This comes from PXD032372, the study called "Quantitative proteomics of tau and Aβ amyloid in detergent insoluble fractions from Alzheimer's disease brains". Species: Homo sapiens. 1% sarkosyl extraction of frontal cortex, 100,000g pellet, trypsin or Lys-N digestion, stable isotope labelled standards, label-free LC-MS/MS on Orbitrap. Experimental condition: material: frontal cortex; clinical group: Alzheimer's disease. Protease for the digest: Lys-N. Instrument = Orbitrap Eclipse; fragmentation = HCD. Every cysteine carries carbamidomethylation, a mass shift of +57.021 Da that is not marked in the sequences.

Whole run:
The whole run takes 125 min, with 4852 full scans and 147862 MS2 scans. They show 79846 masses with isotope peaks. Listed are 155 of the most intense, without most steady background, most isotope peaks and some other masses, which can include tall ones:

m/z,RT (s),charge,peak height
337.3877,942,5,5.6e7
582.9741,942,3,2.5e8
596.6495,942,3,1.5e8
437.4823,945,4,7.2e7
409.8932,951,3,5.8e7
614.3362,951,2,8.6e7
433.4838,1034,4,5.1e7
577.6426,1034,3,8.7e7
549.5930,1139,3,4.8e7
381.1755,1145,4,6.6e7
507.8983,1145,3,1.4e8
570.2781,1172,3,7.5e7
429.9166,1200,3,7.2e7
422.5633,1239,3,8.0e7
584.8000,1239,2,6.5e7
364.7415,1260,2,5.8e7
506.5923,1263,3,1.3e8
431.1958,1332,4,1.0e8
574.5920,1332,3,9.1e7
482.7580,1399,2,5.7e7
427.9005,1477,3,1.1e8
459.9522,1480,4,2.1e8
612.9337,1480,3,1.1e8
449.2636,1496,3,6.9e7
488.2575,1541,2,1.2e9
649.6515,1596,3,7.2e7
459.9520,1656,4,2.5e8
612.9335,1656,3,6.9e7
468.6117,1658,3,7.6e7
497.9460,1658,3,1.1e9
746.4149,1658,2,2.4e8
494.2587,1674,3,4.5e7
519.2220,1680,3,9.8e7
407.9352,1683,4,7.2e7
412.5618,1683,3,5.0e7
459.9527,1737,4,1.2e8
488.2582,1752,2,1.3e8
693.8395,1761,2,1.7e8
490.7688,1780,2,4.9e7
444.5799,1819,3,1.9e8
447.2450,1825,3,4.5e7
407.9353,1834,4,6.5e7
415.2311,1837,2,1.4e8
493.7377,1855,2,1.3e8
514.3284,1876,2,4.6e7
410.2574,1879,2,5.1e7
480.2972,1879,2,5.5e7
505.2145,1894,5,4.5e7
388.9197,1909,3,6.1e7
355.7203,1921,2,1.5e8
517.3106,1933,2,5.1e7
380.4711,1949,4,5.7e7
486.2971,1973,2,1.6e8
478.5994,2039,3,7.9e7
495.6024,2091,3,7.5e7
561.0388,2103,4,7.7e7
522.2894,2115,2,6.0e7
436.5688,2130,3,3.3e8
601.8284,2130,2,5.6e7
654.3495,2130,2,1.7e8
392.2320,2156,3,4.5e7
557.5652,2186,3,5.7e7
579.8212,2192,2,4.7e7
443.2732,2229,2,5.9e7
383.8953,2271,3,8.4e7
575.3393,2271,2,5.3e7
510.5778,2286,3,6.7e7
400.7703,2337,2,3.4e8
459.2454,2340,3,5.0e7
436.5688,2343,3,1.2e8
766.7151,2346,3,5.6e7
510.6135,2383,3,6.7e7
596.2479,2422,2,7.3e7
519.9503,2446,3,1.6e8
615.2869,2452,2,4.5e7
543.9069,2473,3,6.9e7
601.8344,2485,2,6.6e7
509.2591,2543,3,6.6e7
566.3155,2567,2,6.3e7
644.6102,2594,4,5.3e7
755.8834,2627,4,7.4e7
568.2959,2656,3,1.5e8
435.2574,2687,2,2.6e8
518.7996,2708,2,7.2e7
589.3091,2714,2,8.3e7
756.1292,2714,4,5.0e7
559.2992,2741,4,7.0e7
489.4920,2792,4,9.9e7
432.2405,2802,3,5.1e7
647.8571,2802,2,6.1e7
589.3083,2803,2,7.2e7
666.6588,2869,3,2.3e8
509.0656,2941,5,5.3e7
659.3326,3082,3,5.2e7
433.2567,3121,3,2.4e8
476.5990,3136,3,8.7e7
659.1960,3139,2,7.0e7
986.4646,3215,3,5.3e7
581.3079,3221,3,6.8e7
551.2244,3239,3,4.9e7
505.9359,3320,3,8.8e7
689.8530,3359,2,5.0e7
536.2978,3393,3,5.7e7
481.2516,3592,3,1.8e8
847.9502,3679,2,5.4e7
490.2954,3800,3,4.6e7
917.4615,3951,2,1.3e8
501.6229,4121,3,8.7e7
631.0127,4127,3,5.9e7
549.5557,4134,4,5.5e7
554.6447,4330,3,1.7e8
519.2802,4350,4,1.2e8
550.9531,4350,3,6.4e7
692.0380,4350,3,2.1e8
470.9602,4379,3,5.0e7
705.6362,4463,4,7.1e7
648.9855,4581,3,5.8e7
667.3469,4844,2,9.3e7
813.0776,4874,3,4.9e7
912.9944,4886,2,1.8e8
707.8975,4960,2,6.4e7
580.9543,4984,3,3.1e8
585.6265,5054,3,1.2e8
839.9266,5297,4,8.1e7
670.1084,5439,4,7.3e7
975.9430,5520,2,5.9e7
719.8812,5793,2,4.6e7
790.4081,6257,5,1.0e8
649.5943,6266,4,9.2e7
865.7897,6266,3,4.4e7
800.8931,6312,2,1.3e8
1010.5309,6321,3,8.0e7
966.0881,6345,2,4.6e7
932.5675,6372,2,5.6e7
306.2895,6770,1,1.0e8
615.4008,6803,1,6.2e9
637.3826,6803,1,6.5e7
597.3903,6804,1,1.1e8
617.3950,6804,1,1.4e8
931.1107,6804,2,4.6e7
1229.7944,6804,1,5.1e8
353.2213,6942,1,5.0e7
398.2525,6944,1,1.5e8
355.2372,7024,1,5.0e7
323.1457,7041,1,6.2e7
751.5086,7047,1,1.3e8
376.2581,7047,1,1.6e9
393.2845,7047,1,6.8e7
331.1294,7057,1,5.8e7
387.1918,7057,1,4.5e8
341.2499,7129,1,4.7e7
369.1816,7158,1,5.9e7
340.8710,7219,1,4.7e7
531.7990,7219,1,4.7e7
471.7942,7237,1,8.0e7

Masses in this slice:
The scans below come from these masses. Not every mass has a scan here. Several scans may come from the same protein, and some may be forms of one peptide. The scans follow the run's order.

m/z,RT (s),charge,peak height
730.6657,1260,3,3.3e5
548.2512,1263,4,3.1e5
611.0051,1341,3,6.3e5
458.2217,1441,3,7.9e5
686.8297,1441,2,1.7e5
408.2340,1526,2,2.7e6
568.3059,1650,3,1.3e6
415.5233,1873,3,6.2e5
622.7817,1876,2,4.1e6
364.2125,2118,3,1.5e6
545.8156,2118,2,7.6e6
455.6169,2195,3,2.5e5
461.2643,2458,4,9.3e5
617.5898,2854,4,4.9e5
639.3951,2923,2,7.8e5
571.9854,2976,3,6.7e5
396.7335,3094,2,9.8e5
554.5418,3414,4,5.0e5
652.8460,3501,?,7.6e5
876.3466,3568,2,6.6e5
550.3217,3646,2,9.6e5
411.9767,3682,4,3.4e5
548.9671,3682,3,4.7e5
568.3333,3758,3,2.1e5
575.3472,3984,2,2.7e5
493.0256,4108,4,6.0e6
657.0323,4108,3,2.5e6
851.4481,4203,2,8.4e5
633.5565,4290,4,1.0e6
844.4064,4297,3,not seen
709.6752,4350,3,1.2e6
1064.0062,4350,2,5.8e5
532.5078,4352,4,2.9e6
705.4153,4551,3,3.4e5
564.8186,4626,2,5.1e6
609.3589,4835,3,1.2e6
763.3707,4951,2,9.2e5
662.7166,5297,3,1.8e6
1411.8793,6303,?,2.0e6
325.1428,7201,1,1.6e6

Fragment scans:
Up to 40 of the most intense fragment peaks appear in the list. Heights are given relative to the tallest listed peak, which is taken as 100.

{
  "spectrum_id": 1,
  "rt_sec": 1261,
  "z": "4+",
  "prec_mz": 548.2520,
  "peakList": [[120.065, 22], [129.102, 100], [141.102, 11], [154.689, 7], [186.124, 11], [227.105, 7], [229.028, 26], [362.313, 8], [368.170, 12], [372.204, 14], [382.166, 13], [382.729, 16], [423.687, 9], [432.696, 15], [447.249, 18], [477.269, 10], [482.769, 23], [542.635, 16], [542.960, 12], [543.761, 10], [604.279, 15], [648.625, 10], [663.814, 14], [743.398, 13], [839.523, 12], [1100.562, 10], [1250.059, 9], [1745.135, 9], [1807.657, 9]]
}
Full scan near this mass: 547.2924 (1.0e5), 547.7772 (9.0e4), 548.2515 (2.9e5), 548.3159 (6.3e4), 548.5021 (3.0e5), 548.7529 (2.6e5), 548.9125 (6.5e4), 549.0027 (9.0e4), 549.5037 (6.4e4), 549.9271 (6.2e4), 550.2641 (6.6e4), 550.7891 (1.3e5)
Peak identities: [(120.065, "y1 +T"), (477.269, "y5"), (663.814, "y12^2"), (382.166, "b6^2"), (432.696, "b7^2 +T"), (423.687, "b7-H2O^2"), (543.761, "p-H2O^4")]
Candidates:
#1 KCHAEHTPEEEIDHTGAKT	tentative

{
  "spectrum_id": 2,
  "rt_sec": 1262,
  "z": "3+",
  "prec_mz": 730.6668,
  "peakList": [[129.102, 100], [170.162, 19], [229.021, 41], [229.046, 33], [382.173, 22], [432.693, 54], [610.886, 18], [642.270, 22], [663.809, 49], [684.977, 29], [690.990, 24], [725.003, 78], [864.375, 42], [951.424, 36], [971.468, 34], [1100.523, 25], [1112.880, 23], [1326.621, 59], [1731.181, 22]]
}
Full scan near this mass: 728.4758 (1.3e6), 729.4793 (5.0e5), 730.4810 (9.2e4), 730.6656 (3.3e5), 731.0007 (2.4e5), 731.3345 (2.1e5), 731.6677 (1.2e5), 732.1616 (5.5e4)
Peak identities: [(971.468, "y9"), (1100.523, "y10 +E"), (1326.621, "y12 +PE"), (663.809, "y12^2"), (951.424, "y17^2"), (382.173, "b6^2"), (864.375, "b7 +T"), (432.693, "b7^2"), (725.003, "p-NH3^3")]
Candidates:
#1 KCHAEHTPEEEIDHTGAKT	fairly confident

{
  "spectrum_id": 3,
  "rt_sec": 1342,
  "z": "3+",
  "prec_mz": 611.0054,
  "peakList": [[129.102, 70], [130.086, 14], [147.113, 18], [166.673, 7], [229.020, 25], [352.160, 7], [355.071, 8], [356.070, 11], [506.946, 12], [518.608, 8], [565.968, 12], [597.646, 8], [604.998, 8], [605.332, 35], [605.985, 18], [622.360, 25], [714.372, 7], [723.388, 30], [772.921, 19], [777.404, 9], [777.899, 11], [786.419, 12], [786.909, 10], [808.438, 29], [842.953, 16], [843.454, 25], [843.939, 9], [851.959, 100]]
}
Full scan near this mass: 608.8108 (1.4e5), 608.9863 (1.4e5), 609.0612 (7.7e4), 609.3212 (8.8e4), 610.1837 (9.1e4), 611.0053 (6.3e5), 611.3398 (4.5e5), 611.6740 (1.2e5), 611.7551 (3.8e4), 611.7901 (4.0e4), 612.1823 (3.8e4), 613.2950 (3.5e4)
Peak identities: [(147.113, "y1 +K"), (622.360, "y10^2"), (723.388, "y12^2 +SD"), (772.921, "y13^2 +V"), (808.438, "y14^2 +A"), (851.959, "y15^2 +S"), (842.953, "b15^2"), (129.102, "y1-H2O"), (130.086, "y1-NH3"), (777.404, "b14-H2O^2"), (777.899, "b14-NH3^2"), (604.998, "p-H2O^3"), (605.332, "p-NH3^3"), (843.454, "b15^2 M+1")]
Candidates:
#1 KSAVSDKQDRLNQTLK	fairly confident

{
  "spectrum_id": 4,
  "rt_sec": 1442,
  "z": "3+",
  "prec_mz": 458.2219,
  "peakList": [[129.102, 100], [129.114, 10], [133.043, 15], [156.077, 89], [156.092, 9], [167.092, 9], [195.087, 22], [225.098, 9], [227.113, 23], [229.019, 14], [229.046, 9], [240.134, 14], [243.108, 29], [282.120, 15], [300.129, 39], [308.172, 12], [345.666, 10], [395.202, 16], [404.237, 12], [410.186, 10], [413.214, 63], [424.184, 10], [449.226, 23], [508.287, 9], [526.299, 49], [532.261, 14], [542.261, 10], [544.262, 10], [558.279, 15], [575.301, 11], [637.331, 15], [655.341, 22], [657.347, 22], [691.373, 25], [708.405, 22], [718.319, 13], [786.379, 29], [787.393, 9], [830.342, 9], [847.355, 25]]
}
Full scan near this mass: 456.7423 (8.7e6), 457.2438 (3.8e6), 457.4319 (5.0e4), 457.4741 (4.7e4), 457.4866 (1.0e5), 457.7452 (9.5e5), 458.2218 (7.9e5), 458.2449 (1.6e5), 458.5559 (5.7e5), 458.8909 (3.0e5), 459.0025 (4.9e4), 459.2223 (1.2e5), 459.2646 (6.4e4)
Peak identities: [(243.108, "y2 +HS"), (300.129, "y3 +G"), (413.214, "y4 +L"), (526.299, "y5 +L"), (655.341, "y6 +E"), (129.102, "b2^2 +KK"), (558.279, "b5 +GDE"), (718.319, "b6 +C"), (847.355, "b7 +E"), (424.184, "b7^2"), (225.098, "y2-H2O"), (282.120, "y3-H2O"), (395.202, "y4-H2O"), (508.287, "y5-H2O"), (637.331, "y6-H2O"), (830.342, "b7-NH3"), (167.092, "GH-CO internal"), (195.087, "GH internal"), (308.172, "LGH internal"), (133.043, "immonium C(cam)")]
Candidates:
#1 KKGDECELLGHS	confident

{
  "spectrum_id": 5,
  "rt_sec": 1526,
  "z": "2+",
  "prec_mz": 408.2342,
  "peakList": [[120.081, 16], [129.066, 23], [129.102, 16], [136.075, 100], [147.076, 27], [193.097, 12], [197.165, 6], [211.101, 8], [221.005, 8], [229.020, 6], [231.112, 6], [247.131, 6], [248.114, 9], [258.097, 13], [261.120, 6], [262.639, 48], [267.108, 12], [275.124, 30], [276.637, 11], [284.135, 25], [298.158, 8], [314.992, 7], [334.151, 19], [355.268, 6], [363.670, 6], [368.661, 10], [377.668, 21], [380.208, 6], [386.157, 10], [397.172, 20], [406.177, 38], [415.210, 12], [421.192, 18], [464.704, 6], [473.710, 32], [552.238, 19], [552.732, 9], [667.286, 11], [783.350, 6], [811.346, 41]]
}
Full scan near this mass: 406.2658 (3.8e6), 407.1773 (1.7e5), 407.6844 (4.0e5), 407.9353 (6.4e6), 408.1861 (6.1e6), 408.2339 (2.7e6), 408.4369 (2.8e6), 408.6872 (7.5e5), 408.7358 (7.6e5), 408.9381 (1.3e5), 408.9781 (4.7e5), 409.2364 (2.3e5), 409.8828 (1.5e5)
Peak identities: [(147.076, "y2 +GA"), (261.120, "y4 +GG"), (355.268, "b3 +KIL"), (129.066, "y2-H2O")]
Candidates:
#1 KILAEGGGA	fairly confident

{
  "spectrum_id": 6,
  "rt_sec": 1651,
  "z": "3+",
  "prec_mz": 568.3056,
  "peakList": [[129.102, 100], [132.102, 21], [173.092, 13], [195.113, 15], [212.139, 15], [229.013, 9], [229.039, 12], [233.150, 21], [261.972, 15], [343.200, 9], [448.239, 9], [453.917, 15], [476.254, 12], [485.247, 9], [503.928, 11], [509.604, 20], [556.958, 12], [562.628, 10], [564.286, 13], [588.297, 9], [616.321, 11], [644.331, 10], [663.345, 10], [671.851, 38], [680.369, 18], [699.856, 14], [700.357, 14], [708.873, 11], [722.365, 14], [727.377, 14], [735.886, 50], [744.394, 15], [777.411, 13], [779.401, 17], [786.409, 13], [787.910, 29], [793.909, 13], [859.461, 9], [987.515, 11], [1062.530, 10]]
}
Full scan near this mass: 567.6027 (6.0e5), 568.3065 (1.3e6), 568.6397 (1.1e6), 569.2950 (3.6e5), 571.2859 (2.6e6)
Relative to scan 3, the neutral mass is about 128.10 Da lighter. Moved by the same mass, divided by the ion's charge: scan 3's y13^2 to 708.873 (y12^2 here), y14^2 to 744.394 (y13^2 here), y15^2 to 787.910 (y14^2 here).
Peak identities: [(132.102, "y1 +L"), (233.150, "y2 +T"), (859.461, "y7"), (987.515, "y8 +Q"), (708.873, "y12^2"), (744.394, "y13^2 +A"), (787.910, "y14^2 +S"), (588.297, "b6"), (671.851, "b12^2"), (735.886, "b13^2 +Q"), (786.409, "b14^2 +T"), (343.200, "y3-H2O"), (700.357, "y12-NH3^2"), (779.401, "y14-NH3^2"), (663.345, "b12-NH3^2"), (727.377, "b13-NH3^2"), (777.411, "b14-H2O^2"), (562.628, "p-NH3^3")]
Candidates:
#1 KSAVSDKQDRLNQTL	confident

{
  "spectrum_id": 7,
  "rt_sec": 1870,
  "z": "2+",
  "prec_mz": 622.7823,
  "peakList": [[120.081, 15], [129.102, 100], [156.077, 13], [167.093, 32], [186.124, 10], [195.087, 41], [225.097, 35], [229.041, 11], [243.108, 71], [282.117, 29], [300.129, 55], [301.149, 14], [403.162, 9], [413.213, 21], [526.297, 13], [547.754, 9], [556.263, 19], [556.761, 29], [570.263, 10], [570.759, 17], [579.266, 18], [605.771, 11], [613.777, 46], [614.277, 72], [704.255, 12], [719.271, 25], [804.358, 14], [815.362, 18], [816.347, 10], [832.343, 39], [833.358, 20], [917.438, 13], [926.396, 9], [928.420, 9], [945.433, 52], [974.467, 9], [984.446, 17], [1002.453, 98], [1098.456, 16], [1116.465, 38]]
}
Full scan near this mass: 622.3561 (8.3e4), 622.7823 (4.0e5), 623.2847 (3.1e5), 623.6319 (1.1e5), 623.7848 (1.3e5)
Relative to scan 4, this peptide measures about 128.09 Da lighter. Recurring here: that scan's y2, y3, y4 and y5. Moved by the same mass: scan 4's b7 to 719.271 (b6 here).
Peak identities: [(243.108, "y2 +HS"), (300.129, "y3 +G"), (413.213, "y4 +L"), (526.297, "y5 +L"), (815.362, "y7 +CE"), (1116.465, "y10 +GDE"), (186.124, "b2 +KG"), (301.149, "b3 +D"), (719.271, "b6 +ECE"), (832.343, "b7 +L"), (945.433, "b8 +L"), (1002.453, "b9 +G"), (570.263, "b10^2 +H"), (225.097, "y2-H2O"), (282.117, "y3-H2O"), (926.396, "y8-H2O"), (1098.456, "y10-H2O"), (984.446, "b9-H2O"), (804.358, "a7"), (917.438, "a8"), (613.777, "p-H2O^2"), (167.093, "GH-CO internal"), (195.087, "GH internal"), (403.162, "CEL internal")]
Candidates:
#1 KGDECELLGHS	confident

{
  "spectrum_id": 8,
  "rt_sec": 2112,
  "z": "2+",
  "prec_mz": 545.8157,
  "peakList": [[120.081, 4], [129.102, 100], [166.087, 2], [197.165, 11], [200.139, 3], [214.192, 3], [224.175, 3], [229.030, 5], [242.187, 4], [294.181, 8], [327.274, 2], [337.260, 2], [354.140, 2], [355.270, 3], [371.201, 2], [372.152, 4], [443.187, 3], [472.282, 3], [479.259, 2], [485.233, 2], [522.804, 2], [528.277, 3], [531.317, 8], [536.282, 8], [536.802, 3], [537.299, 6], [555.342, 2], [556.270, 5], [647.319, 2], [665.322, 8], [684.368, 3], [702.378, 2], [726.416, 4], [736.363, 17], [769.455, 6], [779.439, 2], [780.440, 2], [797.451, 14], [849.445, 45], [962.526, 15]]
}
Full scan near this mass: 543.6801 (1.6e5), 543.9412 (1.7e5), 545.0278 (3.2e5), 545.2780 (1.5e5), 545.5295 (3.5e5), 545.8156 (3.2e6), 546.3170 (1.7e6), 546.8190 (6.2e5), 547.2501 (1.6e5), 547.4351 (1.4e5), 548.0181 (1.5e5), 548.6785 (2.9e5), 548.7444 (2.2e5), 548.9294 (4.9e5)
Peak identities: [(166.087, "y1 +F"), (294.181, "y2 +K"), (479.259, "y5 +GGA"), (536.282, "y6 +G"), (665.322, "y7 +E"), (736.363, "y8 +A"), (849.445, "y9 +L"), (962.526, "y10 +I"), (242.187, "b2 +KI"), (355.270, "b3 +L"), (555.342, "b5 +AE"), (726.416, "b8 +GGG"), (797.451, "b9 +A"), (647.319, "y7-H2O"), (224.175, "b2-H2O"), (337.260, "b3-H2O"), (779.439, "b9-H2O"), (214.192, "a2"), (327.274, "a3"), (769.455, "a9"), (536.802, "p-H2O^2"), (537.299, "p-NH3^2"), (200.139, "AK internal"), (120.081, "immonium F")]
Candidates:
#1 KILAEGGGAKF	confident

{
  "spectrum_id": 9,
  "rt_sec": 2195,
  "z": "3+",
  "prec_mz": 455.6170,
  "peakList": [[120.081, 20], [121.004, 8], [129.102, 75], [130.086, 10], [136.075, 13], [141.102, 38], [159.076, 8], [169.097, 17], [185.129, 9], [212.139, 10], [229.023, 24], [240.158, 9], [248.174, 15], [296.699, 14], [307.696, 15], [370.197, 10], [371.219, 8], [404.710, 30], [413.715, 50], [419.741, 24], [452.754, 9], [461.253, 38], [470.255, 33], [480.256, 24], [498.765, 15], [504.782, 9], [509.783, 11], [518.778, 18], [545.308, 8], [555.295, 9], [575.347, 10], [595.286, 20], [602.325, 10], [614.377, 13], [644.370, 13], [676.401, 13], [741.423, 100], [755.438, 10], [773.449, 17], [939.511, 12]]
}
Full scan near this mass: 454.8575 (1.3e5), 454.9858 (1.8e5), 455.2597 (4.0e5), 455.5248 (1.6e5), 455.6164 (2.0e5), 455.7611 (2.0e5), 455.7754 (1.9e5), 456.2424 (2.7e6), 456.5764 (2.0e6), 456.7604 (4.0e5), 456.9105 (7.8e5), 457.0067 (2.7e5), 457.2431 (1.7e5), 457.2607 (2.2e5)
Peak identities: [(575.347, "y5"), (676.401, "y6 +T"), (773.449, "y7 +P"), (248.174, "b4^2"), (296.699, "b5^2 +P"), (755.438, "y7-H2O")]
Candidates:
#1 KRLPPPTISLRS	fairly confident

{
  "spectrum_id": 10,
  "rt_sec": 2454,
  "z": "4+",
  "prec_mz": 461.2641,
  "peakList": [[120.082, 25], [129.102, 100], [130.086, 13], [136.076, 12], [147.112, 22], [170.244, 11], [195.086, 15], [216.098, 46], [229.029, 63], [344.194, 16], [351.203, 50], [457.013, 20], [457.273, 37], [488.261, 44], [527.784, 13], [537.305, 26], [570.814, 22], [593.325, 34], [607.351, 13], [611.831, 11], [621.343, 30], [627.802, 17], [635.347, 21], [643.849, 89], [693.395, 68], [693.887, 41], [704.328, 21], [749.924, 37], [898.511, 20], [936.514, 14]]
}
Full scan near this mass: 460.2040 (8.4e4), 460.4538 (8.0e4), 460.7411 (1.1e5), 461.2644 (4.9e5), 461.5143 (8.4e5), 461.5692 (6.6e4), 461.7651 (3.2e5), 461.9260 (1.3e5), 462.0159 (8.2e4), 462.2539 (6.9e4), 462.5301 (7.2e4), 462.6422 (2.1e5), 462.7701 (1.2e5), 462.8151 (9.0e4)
Peak identities: [(147.112, "y1 +K"), (351.203, "y3 +GF"), (488.261, "y4 +H"), (593.325, "y10^2"), (643.849, "y11^2 +T"), (693.395, "y12^2 +V"), (749.924, "y13^2 +I"), (344.194, "b3 +KSQ"), (457.273, "b4 +I"), (621.343, "b11^2"), (129.102, "y1-H2O"), (130.086, "y1-NH3"), (527.784, "y9-NH3^2"), (635.347, "y11-NH3^2"), (457.013, "p-NH3^4"), (195.086, "HG internal"), (216.098, "SQ internal"), (120.082, "immonium F")]
Candidates:
#1 KSQIVTNVRNTIHGFK	confident

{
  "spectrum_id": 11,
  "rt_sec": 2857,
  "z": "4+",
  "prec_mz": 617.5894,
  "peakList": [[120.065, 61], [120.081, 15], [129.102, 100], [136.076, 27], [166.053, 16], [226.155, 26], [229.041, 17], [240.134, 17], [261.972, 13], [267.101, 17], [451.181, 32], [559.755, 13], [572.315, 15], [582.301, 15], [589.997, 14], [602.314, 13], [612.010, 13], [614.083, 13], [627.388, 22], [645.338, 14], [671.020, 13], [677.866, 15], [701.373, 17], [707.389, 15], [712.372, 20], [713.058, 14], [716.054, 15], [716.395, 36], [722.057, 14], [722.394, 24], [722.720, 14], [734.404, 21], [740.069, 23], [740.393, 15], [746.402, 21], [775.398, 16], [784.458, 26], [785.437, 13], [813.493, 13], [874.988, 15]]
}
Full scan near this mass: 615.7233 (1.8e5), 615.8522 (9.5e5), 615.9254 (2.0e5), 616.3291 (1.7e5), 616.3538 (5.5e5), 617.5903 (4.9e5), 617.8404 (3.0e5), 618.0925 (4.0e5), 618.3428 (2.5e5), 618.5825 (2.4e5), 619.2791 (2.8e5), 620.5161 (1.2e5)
Peak identities: [(120.065, "y1 +T"), (226.155, "b2 +KP"), (677.866, "b13^2"), (746.402, "b14^2 +H"), (722.057, "b21^3"), (722.394, "b21^3 M+1")]
Candidates:
#1 KPHVNVGTIGHVDHGKTTLTAAIT	tentative

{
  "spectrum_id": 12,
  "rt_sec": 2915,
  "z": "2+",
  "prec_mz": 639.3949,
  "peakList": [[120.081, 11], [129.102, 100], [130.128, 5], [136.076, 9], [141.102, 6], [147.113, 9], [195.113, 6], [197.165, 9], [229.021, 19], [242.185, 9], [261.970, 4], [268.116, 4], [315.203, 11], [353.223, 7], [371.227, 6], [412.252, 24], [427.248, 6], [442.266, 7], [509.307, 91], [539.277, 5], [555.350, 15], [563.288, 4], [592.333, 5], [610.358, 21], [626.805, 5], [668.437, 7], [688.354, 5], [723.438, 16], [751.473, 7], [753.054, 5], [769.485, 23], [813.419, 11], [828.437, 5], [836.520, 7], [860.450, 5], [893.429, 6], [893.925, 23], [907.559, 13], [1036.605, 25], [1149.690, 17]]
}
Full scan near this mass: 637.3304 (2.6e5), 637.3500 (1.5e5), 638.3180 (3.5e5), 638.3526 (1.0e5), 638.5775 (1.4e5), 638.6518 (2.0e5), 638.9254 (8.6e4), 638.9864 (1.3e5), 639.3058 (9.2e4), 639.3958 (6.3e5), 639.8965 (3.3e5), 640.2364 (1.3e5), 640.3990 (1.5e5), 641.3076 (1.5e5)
Peak identities: [(147.113, "y1 +K"), (315.203, "y3 +PA"), (412.252, "y4 +P"), (509.307, "y5 +P"), (610.358, "y6 +T"), (723.438, "y7 +I"), (836.520, "y8 +I"), (907.559, "y9 +A"), (1036.605, "y10 +E"), (1149.690, "y11 +L"), (242.185, "b2 +KL"), (371.227, "b3 +E"), (442.266, "b4 +A"), (555.350, "b5 +I"), (668.437, "b6 +I"), (769.485, "b7 +T"), (129.102, "y1-H2O"), (353.223, "b3-H2O"), (751.473, "b7-H2O"), (195.113, "PP internal")]
Candidates:
#1 KLEAIITPPPAK	confident

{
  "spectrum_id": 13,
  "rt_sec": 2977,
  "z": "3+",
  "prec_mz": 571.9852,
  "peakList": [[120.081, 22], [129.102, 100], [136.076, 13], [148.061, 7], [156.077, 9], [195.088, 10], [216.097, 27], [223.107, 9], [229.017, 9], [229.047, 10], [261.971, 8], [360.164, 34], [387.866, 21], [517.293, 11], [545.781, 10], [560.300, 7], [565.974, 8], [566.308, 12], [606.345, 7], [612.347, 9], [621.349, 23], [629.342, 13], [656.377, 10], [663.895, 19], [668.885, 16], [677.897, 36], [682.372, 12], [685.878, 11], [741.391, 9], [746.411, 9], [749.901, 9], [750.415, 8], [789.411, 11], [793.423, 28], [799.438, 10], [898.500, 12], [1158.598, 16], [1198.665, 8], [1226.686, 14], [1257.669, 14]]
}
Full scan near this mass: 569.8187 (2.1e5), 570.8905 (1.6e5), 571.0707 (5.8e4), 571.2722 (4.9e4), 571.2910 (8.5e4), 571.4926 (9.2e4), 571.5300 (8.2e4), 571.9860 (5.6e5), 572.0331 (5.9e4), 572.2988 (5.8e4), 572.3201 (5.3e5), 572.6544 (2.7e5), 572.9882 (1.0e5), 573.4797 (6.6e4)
Compared with scan 10, the neutral mass is about 128.09 Da lighter. The peaks in common include that scan's b11^2. Moved by the same mass, divided by the ion's charge: that scan's y3 to 223.107 (y2 here), y4 to 360.164 (y3 here), y12^2 to 629.342 (y11^2 here), y13^2 to 685.878 (y12^2 here).
Peak identities: [(223.107, "y2 +GF"), (360.164, "y3 +H"), (1158.598, "y10"), (1257.669, "y11 +V"), (629.342, "y11^2"), (685.878, "y12^2 +I"), (749.901, "y13^2 +Q"), (793.423, "y14^2 +S"), (621.349, "b11^2"), (677.897, "b12^2 +I"), (746.411, "b13^2 +H"), (741.391, "y13-NH3^2"), (612.347, "b11-H2O^2"), (668.885, "b12-H2O^2"), (565.974, "p-H2O^3"), (566.308, "p-NH3^3"), (195.088, "HG internal"), (216.097, "SQ internal"), (120.081, "immonium F")]
Candidates:
#1 KSQIVTNVRNTIHGF	confident

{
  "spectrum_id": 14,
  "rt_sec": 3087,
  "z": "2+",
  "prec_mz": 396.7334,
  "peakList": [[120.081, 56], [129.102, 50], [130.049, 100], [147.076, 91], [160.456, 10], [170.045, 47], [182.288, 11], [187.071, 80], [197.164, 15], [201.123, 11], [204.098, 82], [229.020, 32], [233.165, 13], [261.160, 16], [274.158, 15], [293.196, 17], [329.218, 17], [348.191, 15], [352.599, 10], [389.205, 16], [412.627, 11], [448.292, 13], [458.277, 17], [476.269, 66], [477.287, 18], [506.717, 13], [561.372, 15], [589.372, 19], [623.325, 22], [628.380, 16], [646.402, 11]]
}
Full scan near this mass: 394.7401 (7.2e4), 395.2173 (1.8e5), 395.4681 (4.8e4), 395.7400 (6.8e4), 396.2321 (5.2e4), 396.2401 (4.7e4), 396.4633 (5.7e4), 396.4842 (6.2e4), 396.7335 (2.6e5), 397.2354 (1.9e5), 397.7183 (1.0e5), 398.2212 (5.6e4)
Peak identities: [(147.076, "y1 +Q"), (204.098, "y2 +G"), (329.218, "b3 +KSL"), (589.372, "b5 +FL"), (130.049, "y1-NH3"), (187.071, "y2-NH3"), (458.277, "b4-H2O"), (628.380, "b6-H2O"), (561.372, "a5"), (201.123, "SL internal"), (233.165, "LF-CO internal"), (261.160, "LF internal"), (348.191, "SLF internal"), (120.081, "immonium F")]
Candidates:
#1 KSLFLGQ	leaning

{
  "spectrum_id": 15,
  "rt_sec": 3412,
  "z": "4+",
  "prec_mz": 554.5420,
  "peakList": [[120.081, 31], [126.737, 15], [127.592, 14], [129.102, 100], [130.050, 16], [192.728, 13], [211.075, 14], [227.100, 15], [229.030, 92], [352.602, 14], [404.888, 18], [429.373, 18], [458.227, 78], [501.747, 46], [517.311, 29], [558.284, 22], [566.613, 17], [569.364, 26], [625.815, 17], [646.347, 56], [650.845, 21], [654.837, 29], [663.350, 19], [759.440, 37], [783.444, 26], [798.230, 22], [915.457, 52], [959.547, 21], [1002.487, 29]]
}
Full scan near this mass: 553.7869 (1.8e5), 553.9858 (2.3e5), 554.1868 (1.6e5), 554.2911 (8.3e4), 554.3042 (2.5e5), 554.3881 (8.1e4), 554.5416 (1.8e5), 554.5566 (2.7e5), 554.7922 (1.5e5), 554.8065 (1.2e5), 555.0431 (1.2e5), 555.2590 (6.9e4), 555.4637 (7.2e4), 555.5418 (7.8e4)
Peak identities: [(915.457, "y7"), (458.227, "y7^2"), (1002.487, "y8 +S"), (501.747, "y8^2"), (558.284, "y9^2 +L"), (569.364, "b5"), (650.845, "b12^2")]
Candidates:
#1 KLLVDVDESTLSPEEQKER	tentative

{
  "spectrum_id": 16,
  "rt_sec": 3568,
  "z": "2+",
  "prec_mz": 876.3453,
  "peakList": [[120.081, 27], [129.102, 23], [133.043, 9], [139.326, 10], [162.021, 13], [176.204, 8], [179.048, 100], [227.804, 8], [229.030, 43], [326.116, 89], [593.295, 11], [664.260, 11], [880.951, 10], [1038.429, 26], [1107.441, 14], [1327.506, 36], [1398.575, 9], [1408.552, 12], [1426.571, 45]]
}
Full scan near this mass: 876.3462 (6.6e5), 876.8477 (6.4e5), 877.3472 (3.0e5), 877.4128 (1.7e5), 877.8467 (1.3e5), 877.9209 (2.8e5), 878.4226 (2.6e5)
Peak identities: [(179.048, "y1 +C"), (326.116, "y2 +F"), (593.295, "b5"), (1038.429, "b10"), (1327.506, "b12 +CE"), (664.260, "b12^2"), (1426.571, "b13 +V"), (1408.552, "b13-H2O"), (1398.575, "a13"), (120.081, "immonium F"), (133.043, "immonium C(cam)")]
Candidates:
#1 KTSFEDGSGECEVFC	fairly confident

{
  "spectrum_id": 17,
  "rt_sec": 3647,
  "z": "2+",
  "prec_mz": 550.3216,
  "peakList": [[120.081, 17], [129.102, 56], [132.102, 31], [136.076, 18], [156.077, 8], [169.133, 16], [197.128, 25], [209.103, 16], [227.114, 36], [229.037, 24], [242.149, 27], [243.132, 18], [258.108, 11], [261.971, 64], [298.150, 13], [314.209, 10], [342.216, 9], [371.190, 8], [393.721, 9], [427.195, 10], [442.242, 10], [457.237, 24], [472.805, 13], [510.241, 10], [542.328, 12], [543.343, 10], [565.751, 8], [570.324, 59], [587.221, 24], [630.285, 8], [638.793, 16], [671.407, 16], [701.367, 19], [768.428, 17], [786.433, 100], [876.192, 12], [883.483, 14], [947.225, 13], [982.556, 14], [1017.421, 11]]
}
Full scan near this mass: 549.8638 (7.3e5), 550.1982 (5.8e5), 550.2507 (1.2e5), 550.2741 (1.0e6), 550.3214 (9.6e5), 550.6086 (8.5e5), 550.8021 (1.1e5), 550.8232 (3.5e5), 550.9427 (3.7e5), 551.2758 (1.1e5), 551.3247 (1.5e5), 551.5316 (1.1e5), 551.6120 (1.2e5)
Peak identities: [(314.209, "y3 +PVV"), (543.343, "b5"), (671.407, "b6 +Q"), (786.433, "b7 +D"), (393.721, "b7^2"), (883.483, "b8 +P"), (442.242, "b8^2"), (982.556, "b9 +V"), (768.428, "b7-H2O")]
Candidates:
#1 KLSLTQDPVV	confident

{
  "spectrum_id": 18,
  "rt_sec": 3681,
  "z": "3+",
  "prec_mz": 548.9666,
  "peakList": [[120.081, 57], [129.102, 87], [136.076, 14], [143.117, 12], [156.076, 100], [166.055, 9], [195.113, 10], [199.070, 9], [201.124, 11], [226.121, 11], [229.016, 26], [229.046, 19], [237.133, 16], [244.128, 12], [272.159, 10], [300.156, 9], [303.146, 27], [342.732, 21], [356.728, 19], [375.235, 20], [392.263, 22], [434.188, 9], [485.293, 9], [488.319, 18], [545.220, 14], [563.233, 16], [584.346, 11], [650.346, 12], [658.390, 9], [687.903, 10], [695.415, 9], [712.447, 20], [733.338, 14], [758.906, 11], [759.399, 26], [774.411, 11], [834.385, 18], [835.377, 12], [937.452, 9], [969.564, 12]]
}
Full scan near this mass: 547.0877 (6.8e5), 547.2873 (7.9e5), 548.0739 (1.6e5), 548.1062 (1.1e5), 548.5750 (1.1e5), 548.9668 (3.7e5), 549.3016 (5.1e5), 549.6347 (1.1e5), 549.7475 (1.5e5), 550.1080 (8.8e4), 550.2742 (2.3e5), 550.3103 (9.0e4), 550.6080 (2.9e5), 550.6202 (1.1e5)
Peak identities: [(156.076, "y1 +H"), (303.146, "y2 +F"), (434.188, "y3 +M"), (563.233, "y4 +E"), (733.338, "y6 +GI"), (834.385, "y7 +T"), (758.906, "y13^2"), (712.447, "b6"), (356.728, "b6^2"), (485.293, "b9^2 +VTG"), (545.220, "y4-H2O"), (226.121, "b2-NH3"), (695.415, "b6-NH3"), (201.124, "TV internal"), (300.156, "GIE internal"), (120.081, "immonium F")]
Candidates:
#1 KNIRTVVTGIEMFH	confident

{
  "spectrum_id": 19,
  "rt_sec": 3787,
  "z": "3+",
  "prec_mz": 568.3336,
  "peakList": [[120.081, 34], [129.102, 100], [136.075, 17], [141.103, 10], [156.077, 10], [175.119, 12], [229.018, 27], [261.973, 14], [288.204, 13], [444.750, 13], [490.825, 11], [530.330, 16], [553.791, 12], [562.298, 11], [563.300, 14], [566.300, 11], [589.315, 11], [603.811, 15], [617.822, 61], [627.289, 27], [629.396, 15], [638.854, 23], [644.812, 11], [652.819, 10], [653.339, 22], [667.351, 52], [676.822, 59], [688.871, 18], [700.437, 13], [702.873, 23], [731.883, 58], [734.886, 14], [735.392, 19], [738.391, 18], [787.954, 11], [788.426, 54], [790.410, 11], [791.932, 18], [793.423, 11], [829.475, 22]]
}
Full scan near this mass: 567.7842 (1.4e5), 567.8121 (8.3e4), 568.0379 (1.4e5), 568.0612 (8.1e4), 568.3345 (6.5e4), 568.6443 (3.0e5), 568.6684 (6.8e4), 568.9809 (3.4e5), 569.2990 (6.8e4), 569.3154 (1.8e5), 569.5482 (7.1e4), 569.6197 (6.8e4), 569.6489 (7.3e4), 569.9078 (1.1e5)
Peak identities: [(175.119, "y1 +R"), (288.204, "y2 +L"), (530.330, "y4 +LE"), (629.396, "y5 +V"), (700.437, "y6 +A"), (829.475, "y7 +E"), (787.954, "y14^2"), (129.102, "b2^2 +KK"), (120.081, "immonium F")]
Candidates:
#1 KKGGKEFVEAVLELR	confident

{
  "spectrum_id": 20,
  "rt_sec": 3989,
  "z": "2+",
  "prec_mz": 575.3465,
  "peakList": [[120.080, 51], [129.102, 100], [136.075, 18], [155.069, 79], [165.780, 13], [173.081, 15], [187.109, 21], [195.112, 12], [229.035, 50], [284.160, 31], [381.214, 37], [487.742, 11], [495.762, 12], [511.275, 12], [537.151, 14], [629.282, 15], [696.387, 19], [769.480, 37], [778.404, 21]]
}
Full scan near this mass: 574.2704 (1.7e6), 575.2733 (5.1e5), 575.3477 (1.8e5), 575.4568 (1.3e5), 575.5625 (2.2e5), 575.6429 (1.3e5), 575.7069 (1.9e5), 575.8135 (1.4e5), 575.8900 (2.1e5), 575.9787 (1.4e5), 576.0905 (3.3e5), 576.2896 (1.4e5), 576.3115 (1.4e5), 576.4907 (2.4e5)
Compared with scan 12, this peptide measures about 128.10 Da lighter. The peaks in common include scan 12's b7. Moved by the same mass: scan 12's y3 to 187.109 (y2 here), y4 to 284.160 (y3 here), y5 to 381.214 (y4 here).
Peak identities: [(187.109, "y2 +PA"), (284.160, "y3 +P"), (381.214, "y4 +P"), (769.480, "b7")]
Candidates:
#1 KLEAIITPPPA	fairly confident

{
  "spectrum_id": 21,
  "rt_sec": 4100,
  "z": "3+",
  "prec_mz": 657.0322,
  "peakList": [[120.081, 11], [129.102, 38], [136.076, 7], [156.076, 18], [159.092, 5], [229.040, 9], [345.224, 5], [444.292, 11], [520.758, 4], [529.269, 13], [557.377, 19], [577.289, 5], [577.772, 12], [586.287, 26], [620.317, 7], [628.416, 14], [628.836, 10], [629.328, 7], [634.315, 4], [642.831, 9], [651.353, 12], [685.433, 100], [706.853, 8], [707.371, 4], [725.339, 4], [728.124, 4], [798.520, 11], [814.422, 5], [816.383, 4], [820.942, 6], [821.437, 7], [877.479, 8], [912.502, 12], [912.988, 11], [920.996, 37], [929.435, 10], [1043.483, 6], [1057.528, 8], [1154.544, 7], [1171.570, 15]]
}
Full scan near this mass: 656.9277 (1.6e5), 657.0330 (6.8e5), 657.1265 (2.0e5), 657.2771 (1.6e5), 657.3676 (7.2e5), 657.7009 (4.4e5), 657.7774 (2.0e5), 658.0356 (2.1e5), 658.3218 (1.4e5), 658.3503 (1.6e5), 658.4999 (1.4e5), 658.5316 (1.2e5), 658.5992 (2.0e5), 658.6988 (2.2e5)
Peak identities: [(345.224, "y3 +RGL"), (444.292, "y4 +V"), (557.377, "y5 +L"), (628.416, "y6 +A"), (685.433, "y7 +G"), (798.520, "y8 +L"), (820.942, "y16^2"), (877.479, "y17^2 +L"), (920.996, "y18^2 +S"), (1057.528, "b10"), (529.269, "b10^2"), (1171.570, "b11 +N"), (586.287, "b11^2"), (642.831, "b12^2 +L"), (706.853, "b14^2 +GA"), (520.758, "b10-NH3^2"), (1154.544, "b11-NH3"), (577.289, "b11-H2O^2"), (577.772, "b11-NH3^2"), (634.315, "b12-NH3^2"), (651.353, "p-NH3^3"), (821.437, "y16^2 M+1")]
Candidates:
#1 KSLERAEAGDNLGALVRGL	confident

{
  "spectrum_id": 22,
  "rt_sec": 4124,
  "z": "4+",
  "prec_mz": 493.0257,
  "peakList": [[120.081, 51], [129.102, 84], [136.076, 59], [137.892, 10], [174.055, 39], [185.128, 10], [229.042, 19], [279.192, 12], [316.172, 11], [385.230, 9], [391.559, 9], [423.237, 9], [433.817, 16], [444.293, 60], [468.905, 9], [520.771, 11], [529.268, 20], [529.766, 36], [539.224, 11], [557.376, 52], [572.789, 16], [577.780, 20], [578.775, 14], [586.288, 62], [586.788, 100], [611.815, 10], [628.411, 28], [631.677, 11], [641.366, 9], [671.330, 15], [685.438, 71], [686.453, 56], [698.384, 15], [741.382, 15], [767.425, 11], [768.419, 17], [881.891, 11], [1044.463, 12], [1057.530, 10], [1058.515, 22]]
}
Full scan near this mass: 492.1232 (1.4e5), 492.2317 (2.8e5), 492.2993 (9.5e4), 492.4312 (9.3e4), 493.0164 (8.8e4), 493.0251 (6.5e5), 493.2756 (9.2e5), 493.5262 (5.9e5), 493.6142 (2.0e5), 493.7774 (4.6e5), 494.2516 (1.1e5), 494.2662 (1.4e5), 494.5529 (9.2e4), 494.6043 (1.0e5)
Same neutral mass as scan 21, in a different charge state and at about the same time. The peaks in common include scan 21's b10, b10^2, b11^2, y4, y5, y6 and y7.
Peak identities: [(444.293, "y4"), (557.376, "y5 +L"), (279.192, "y5^2"), (628.411, "y6 +A"), (685.438, "y7 +G"), (1057.530, "b10"), (529.268, "b10^2"), (586.288, "b11^2 +N"), (577.780, "b11-NH3^2")]
Candidates:
#1 KSLERAEAGDNLGALVRGL	fairly confident

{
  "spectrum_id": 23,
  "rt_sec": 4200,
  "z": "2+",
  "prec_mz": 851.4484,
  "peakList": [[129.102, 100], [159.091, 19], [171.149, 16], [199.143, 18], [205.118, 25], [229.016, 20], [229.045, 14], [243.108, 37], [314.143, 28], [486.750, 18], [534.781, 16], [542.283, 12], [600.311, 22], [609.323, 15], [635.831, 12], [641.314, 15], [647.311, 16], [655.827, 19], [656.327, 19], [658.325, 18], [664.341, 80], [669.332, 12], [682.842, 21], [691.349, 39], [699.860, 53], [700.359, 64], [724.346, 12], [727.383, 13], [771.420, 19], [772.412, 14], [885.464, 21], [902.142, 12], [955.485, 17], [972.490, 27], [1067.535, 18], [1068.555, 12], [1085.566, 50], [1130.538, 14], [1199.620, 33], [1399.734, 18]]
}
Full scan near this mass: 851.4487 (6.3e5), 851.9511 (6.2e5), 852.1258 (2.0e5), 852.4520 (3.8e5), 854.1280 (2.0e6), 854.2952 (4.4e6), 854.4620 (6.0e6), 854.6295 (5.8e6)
Peak identities: [(205.118, "y2 +VS"), (658.325, "b5"), (771.420, "b6 +L"), (885.464, "b7 +N"), (972.490, "b8 +S"), (486.750, "b8^2"), (1085.566, "b9 +L"), (1199.620, "b10 +N"), (600.311, "b10^2"), (664.341, "b11^2 +Q"), (699.860, "b12^2 +A"), (641.314, "b5-NH3"), (1068.555, "b9-NH3"), (534.781, "b9-NH3^2"), (655.827, "b11-NH3^2"), (691.349, "b12-NH3^2"), (171.149, "VV-CO internal"), (199.143, "VV internal"), (243.108, "NQ internal"), (314.143, "NQA internal"), (159.091, "immonium W"), (656.327, "b11-NH3^2 M+1"), (700.359, "b12^2 M+1")]
Candidates:
#1 KWTNQLNSLNQAVVS	confident

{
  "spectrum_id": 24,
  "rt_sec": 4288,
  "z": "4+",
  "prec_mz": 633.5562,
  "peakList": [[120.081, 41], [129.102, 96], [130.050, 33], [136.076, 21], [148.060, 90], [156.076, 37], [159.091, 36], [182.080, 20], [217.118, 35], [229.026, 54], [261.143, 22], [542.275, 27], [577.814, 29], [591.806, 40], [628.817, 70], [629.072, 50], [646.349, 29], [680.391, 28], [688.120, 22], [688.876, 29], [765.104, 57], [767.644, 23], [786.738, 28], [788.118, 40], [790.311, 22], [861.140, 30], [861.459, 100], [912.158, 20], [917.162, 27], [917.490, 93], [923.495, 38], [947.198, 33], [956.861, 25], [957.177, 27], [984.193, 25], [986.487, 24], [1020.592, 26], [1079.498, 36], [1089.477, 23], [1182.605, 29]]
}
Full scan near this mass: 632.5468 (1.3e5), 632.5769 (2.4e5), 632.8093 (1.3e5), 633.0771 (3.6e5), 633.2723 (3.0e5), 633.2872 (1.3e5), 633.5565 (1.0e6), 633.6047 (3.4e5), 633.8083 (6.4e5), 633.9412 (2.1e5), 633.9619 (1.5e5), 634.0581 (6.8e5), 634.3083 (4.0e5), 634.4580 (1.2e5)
Peak identities: [(148.060, "y1 +E"), (261.143, "y2 +L"), (986.487, "b8"), (542.275, "b9^2 +P"), (1182.605, "b10 +V"), (591.806, "b10^2"), (1079.498, "b18^2"), (130.050, "y1-H2O"), (1089.477, "y9-NH3"), (120.081, "immonium F"), (159.091, "immonium W")]
Candidates:
#1 KFVIHCNSPVWGADKCEELLE	fairly confident

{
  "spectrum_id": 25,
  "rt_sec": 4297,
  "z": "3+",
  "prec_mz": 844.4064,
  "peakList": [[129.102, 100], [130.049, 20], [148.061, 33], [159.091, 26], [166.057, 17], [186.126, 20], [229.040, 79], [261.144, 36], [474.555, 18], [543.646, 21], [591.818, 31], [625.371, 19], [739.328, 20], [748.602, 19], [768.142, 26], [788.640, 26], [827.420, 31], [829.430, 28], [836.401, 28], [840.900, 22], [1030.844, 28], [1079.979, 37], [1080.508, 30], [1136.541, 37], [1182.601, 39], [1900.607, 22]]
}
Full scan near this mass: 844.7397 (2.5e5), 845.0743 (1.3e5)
Same neutral mass as scan 24, at another charge and at about the same time. The peaks in common include scan 24's b10, b10^2, y1 and y2.
Peak identities: [(148.061, "y1 +E"), (261.144, "y2 +L"), (625.371, "b5"), (1182.601, "b10"), (591.818, "b10^2"), (130.049, "y1-H2O"), (159.091, "immonium W")]
Candidates:
#1 KFVIHCNSPVWGADKCEELLE	tentative

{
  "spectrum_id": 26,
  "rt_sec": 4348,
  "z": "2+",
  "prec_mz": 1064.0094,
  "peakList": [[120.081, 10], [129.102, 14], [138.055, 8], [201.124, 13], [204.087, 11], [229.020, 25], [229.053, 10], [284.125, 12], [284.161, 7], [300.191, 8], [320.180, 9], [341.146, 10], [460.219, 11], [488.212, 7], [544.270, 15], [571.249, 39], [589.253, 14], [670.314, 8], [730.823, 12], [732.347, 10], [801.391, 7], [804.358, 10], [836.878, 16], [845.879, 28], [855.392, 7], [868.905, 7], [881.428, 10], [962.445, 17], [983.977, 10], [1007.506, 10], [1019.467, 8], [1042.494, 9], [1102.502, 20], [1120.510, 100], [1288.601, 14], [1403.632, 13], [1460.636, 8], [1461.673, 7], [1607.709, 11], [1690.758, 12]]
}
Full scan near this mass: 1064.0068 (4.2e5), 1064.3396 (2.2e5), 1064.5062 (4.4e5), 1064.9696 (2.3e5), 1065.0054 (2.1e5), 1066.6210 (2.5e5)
Peak identities: [(320.180, "y3 +LST"), (1007.506, "y10"), (544.270, "b6"), (732.347, "b8 +ST"), (962.445, "b10 +TE"), (1019.467, "b11 +G"), (1120.510, "b12 +T"), (1288.601, "b14 +PA"), (1403.632, "b15 +D"), (1460.636, "b16 +G"), (730.823, "b16^2"), (1607.709, "b17 +F"), (804.358, "b17^2"), (1102.502, "b12-H2O"), (1690.758, "b18-H2O"), (845.879, "b18-H2O^2"), (201.124, "TV internal"), (284.125, "PAD internal"), (300.191, "VLS internal"), (341.146, "PADG internal"), (488.212, "PADGF internal"), (120.081, "immonium F")]
Candidates:
#1 KAASADSTTEGTPADGFTVLST	fairly confident

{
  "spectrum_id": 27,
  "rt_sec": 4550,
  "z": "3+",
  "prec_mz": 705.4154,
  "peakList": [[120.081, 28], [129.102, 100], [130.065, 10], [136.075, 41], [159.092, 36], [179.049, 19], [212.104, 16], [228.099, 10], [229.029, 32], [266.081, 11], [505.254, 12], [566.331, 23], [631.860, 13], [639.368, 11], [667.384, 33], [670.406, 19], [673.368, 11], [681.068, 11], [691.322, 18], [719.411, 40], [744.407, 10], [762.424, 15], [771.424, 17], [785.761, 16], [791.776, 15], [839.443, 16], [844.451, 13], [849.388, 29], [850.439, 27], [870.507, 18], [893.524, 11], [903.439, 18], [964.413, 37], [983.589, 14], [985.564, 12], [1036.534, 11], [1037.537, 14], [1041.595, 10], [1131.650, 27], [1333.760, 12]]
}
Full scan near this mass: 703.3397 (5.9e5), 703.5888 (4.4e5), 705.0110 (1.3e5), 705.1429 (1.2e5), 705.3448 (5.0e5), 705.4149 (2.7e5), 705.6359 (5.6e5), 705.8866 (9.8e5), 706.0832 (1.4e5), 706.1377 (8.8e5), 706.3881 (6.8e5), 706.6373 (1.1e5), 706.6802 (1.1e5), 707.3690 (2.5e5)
Peak identities: [(670.406, "y6"), (1131.650, "y10"), (566.331, "y10^2"), (771.424, "b9"), (870.507, "b10 +V"), (983.589, "b11 +L"), (129.102, "y1-H2O"), (762.424, "b16-H2O^2")]
Candidates:
#1 KGVTIASGGVLPNIHPELLAK	tentative

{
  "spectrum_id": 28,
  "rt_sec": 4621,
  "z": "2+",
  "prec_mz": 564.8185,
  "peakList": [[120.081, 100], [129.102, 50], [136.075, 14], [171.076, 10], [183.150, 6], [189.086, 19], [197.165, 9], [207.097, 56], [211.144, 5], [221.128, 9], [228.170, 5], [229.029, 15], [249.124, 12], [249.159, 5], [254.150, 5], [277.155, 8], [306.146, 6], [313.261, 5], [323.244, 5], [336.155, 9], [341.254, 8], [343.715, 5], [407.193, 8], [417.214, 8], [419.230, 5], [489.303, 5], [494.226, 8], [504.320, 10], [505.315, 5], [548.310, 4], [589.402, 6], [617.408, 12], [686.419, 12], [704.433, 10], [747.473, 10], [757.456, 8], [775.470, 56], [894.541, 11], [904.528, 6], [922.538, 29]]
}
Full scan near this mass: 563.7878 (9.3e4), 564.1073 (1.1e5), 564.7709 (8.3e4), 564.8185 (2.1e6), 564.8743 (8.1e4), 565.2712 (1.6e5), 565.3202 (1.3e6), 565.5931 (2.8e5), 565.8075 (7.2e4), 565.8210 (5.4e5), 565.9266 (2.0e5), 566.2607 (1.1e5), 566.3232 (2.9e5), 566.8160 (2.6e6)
Peak identities: [(207.097, "y2 +TS"), (228.170, "b2 +KV"), (341.254, "b3 +L"), (504.320, "b4 +Y"), (617.408, "b5 +L"), (704.433, "b6 +S"), (775.470, "b7 +A"), (922.538, "b8 +F"), (189.086, "y2-H2O"), (336.155, "y3-H2O"), (407.193, "y4-H2O"), (494.226, "y5-H2O"), (211.144, "b2-NH3"), (323.244, "b3-H2O"), (686.419, "b6-H2O"), (343.715, "b6-H2O^2"), (757.456, "b7-H2O"), (904.528, "b8-H2O"), (313.261, "a3"), (589.402, "a5"), (747.473, "a7"), (894.541, "a8"), (221.128, "FT-CO internal"), (249.124, "FT internal"), (249.159, "LY-CO internal"), (277.155, "LY internal"), (306.146, "SAF internal"), (419.230, "LSAF internal"), (489.303, "VLYL internal"), (120.081, "immonium F"), (136.075, "immonium Y")]
Candidates:
#1 KVLYLSAFTS	confident

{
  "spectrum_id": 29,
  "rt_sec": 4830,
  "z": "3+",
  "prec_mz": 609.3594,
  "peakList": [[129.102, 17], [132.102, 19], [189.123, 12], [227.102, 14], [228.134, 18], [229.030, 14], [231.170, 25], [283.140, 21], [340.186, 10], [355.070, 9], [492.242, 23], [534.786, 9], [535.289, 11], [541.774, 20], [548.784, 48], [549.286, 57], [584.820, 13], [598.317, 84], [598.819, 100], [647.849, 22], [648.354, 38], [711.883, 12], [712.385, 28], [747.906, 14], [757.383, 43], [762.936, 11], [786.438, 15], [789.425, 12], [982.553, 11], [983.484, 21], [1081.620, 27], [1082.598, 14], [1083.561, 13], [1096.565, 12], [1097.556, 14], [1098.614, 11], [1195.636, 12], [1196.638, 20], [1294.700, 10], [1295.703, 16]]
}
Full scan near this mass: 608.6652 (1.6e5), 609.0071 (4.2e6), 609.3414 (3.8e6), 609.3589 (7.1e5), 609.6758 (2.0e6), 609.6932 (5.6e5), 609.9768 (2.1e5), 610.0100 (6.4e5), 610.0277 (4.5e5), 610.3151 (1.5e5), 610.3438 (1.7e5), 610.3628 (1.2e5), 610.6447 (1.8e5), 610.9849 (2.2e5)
Peak identities: [(189.123, "y2 +VA"), (786.438, "b7"), (982.553, "b9 +PV"), (1081.620, "b10 +V"), (762.936, "b14^2")]
Candidates:
#1 KLSLTQDPVVKVSEIVA	fairly confident
Likely also present: KRDIEDPEIVVQATVL (3+), giving y1 132.102, y2 231.170, b6 757.383, b8 983.484, b9 1096.565, b10 1195.636, b11 1294.700

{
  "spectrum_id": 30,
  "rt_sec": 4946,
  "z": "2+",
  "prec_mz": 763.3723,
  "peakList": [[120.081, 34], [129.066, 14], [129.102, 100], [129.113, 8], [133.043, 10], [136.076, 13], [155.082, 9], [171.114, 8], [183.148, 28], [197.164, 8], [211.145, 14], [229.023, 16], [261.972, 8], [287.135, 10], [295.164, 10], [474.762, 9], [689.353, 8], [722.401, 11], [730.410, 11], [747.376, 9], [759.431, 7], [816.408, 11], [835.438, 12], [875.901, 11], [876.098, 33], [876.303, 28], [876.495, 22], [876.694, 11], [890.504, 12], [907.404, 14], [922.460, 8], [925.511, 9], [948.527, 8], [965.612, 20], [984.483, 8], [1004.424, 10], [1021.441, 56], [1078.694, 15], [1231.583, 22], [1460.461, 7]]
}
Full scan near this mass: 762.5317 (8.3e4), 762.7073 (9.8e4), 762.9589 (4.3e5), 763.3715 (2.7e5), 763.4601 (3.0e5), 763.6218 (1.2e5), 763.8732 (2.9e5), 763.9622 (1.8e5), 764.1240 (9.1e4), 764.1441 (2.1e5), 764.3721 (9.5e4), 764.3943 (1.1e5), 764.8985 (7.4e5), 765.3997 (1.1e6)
Peak identities: [(295.164, "y2 +IY"), (747.376, "b6"), (907.404, "b7 +C"), (1021.441, "b8 +N"), (1231.583, "b10 +PI"), (1004.424, "b8-NH3"), (120.081, "immonium F"), (133.043, "immonium C(cam)"), (136.076, "immonium Y")]
Candidates:
#1 KELDNFCNPIIY	fairly confident

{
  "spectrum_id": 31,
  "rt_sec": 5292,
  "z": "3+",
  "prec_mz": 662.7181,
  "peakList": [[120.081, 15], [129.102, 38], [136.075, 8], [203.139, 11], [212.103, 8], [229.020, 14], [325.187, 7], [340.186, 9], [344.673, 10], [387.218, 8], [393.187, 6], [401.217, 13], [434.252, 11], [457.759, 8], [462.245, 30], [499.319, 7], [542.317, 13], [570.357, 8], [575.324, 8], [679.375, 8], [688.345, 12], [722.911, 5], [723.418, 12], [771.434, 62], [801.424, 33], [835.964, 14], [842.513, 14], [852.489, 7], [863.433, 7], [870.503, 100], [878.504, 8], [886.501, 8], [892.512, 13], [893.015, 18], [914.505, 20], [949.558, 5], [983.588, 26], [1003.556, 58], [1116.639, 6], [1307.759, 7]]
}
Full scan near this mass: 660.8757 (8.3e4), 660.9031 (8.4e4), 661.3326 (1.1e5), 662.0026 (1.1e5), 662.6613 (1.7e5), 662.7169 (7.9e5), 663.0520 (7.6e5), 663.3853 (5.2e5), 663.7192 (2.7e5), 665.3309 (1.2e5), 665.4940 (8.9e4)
Peak identities: [(203.139, "y2 +LA"), (542.317, "y5 +PEL"), (679.375, "y6 +H"), (1003.556, "y9 +PNI"), (1116.639, "y10 +L"), (499.319, "b5"), (570.357, "b6 +A"), (771.434, "b9 +SGG"), (870.503, "b10 +V"), (983.588, "b11 +L"), (1307.759, "b14 +PNI"), (722.911, "b15^2 +H"), (835.964, "b17^2 +PE"), (892.512, "b18^2 +L"), (852.489, "b10-H2O"), (842.513, "a10"), (212.103, "PN internal"), (325.187, "LPN internal"), (340.186, "PEL internal"), (462.245, "PNIH internal"), (688.345, "PNIHPE internal"), (893.015, "b18^2 M+1")]
Candidates:
#1 KGVTIASGGVLPNIHPELLA	fairly confident

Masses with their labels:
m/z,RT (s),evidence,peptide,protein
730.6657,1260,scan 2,KCHAEHTPEEEIDHTGAKT,HSPA4L
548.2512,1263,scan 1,KCHAEHTPEEEIDHTGAKT (uncertain),"HSPA4L, if the peptide is right"
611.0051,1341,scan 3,KSAVSDKQDRLNQTLK,HSPA4L
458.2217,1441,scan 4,KKGDECELLGHS,TUFM
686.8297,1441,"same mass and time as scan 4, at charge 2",KKGDECELLGHS,TUFM
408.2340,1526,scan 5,KILAEGGGA,TUFM
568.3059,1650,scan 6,KSAVSDKQDRLNQTL,HSPA4L
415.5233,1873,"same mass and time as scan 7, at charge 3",KGDECELLGHS,TUFM
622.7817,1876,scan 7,KGDECELLGHS,TUFM
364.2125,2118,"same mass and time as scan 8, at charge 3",KILAEGGGAKF,TUFM
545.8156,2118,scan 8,KILAEGGGAKF,TUFM
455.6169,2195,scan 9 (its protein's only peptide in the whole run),KRLPPPTISLRS,SHANK1 (rests on one peptide)
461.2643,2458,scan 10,KSQIVTNVRNTIHGFK,HSPA4L
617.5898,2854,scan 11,KPHVNVGTIGHVDHGKTTLTAAIT (uncertain),"TUFM, if the peptide is right"
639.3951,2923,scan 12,KLEAIITPPPAK,MACROH2A1
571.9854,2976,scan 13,KSQIVTNVRNTIHGF,HSPA4L
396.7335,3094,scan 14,KSLFLGQ (uncertain),"MACROH2A1, if the peptide is right"
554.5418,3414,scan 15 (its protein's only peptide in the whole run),KLLVDVDESTLSPEEQKER (uncertain),"SF3B1, if the peptide is right (rests on one peptide)"
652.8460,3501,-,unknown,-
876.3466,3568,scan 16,KTSFEDGSGECEVFC,HSPA4L
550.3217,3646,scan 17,KLSLTQDPVV,HSPA4L
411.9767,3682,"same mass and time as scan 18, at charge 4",KNIRTVVTGIEMFH,TUFM
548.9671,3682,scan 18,KNIRTVVTGIEMFH,TUFM
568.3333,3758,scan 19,KKGGKEFVEAVLELR,MACROH2A1
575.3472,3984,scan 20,KLEAIITPPPA,MACROH2A1
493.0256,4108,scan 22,KSLERAEAGDNLGALVRGL,TUFM
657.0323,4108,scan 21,KSLERAEAGDNLGALVRGL,TUFM
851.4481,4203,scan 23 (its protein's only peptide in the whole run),KWTNQLNSLNQAVVS,COPS2 (rests on one peptide)
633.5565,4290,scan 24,KFVIHCNSPVWGADKCEELLE,MACROH2A1
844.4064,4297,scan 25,KFVIHCNSPVWGADKCEELLE (uncertain),"MACROH2A1, if the peptide is right"
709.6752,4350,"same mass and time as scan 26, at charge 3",KAASADSTTEGTPADGFTVLST,MACROH2A1
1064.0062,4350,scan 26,KAASADSTTEGTPADGFTVLST,MACROH2A1
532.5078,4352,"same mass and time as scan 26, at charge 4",KAASADSTTEGTPADGFTVLST,MACROH2A1
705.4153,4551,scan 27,KGVTIASGGVLPNIHPELLAK (uncertain),"MACROH2A1, if the peptide is right"
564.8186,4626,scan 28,KVLYLSAFTS,THY1
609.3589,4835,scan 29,KLSLTQDPVVKVSEIVA,HSPA4L
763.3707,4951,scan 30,KELDNFCNPIIY,HSPA4L
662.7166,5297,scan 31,KGVTIASGGVLPNIHPELLA,MACROH2A1
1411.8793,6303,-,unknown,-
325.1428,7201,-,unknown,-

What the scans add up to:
- Scans 2, 3, 6, 10, 13, 16, 17, 29 and 30: 9 peptides of Heat shock 70 kDa protein 4L (HSPA4L, O95757). These scans cover residues 53-68, 407-421, 539-573, 757-773 and 776-787 of its 839 residues. Scan 1 may belong here too.
- Scans 4, 5, 7, 8, 18, 21 and 22: 6 peptides of Elongation factor Tu, mitochondrial (TUFM, P49411). These scans cover residues 82-92 and 288-332 of its 455 residues. Scan 11 may belong here too.
- Scans 12, 19, 20, 24, 26 and 31: 6 peptides of Core histone macro-H2A.1 (MACROH2A1, O75367). These scans cover residues 96-115, 123-134, 167-188, 232-246 and 268-288 of its 369 residues. Scans 14, 25 and 27 may belong here too.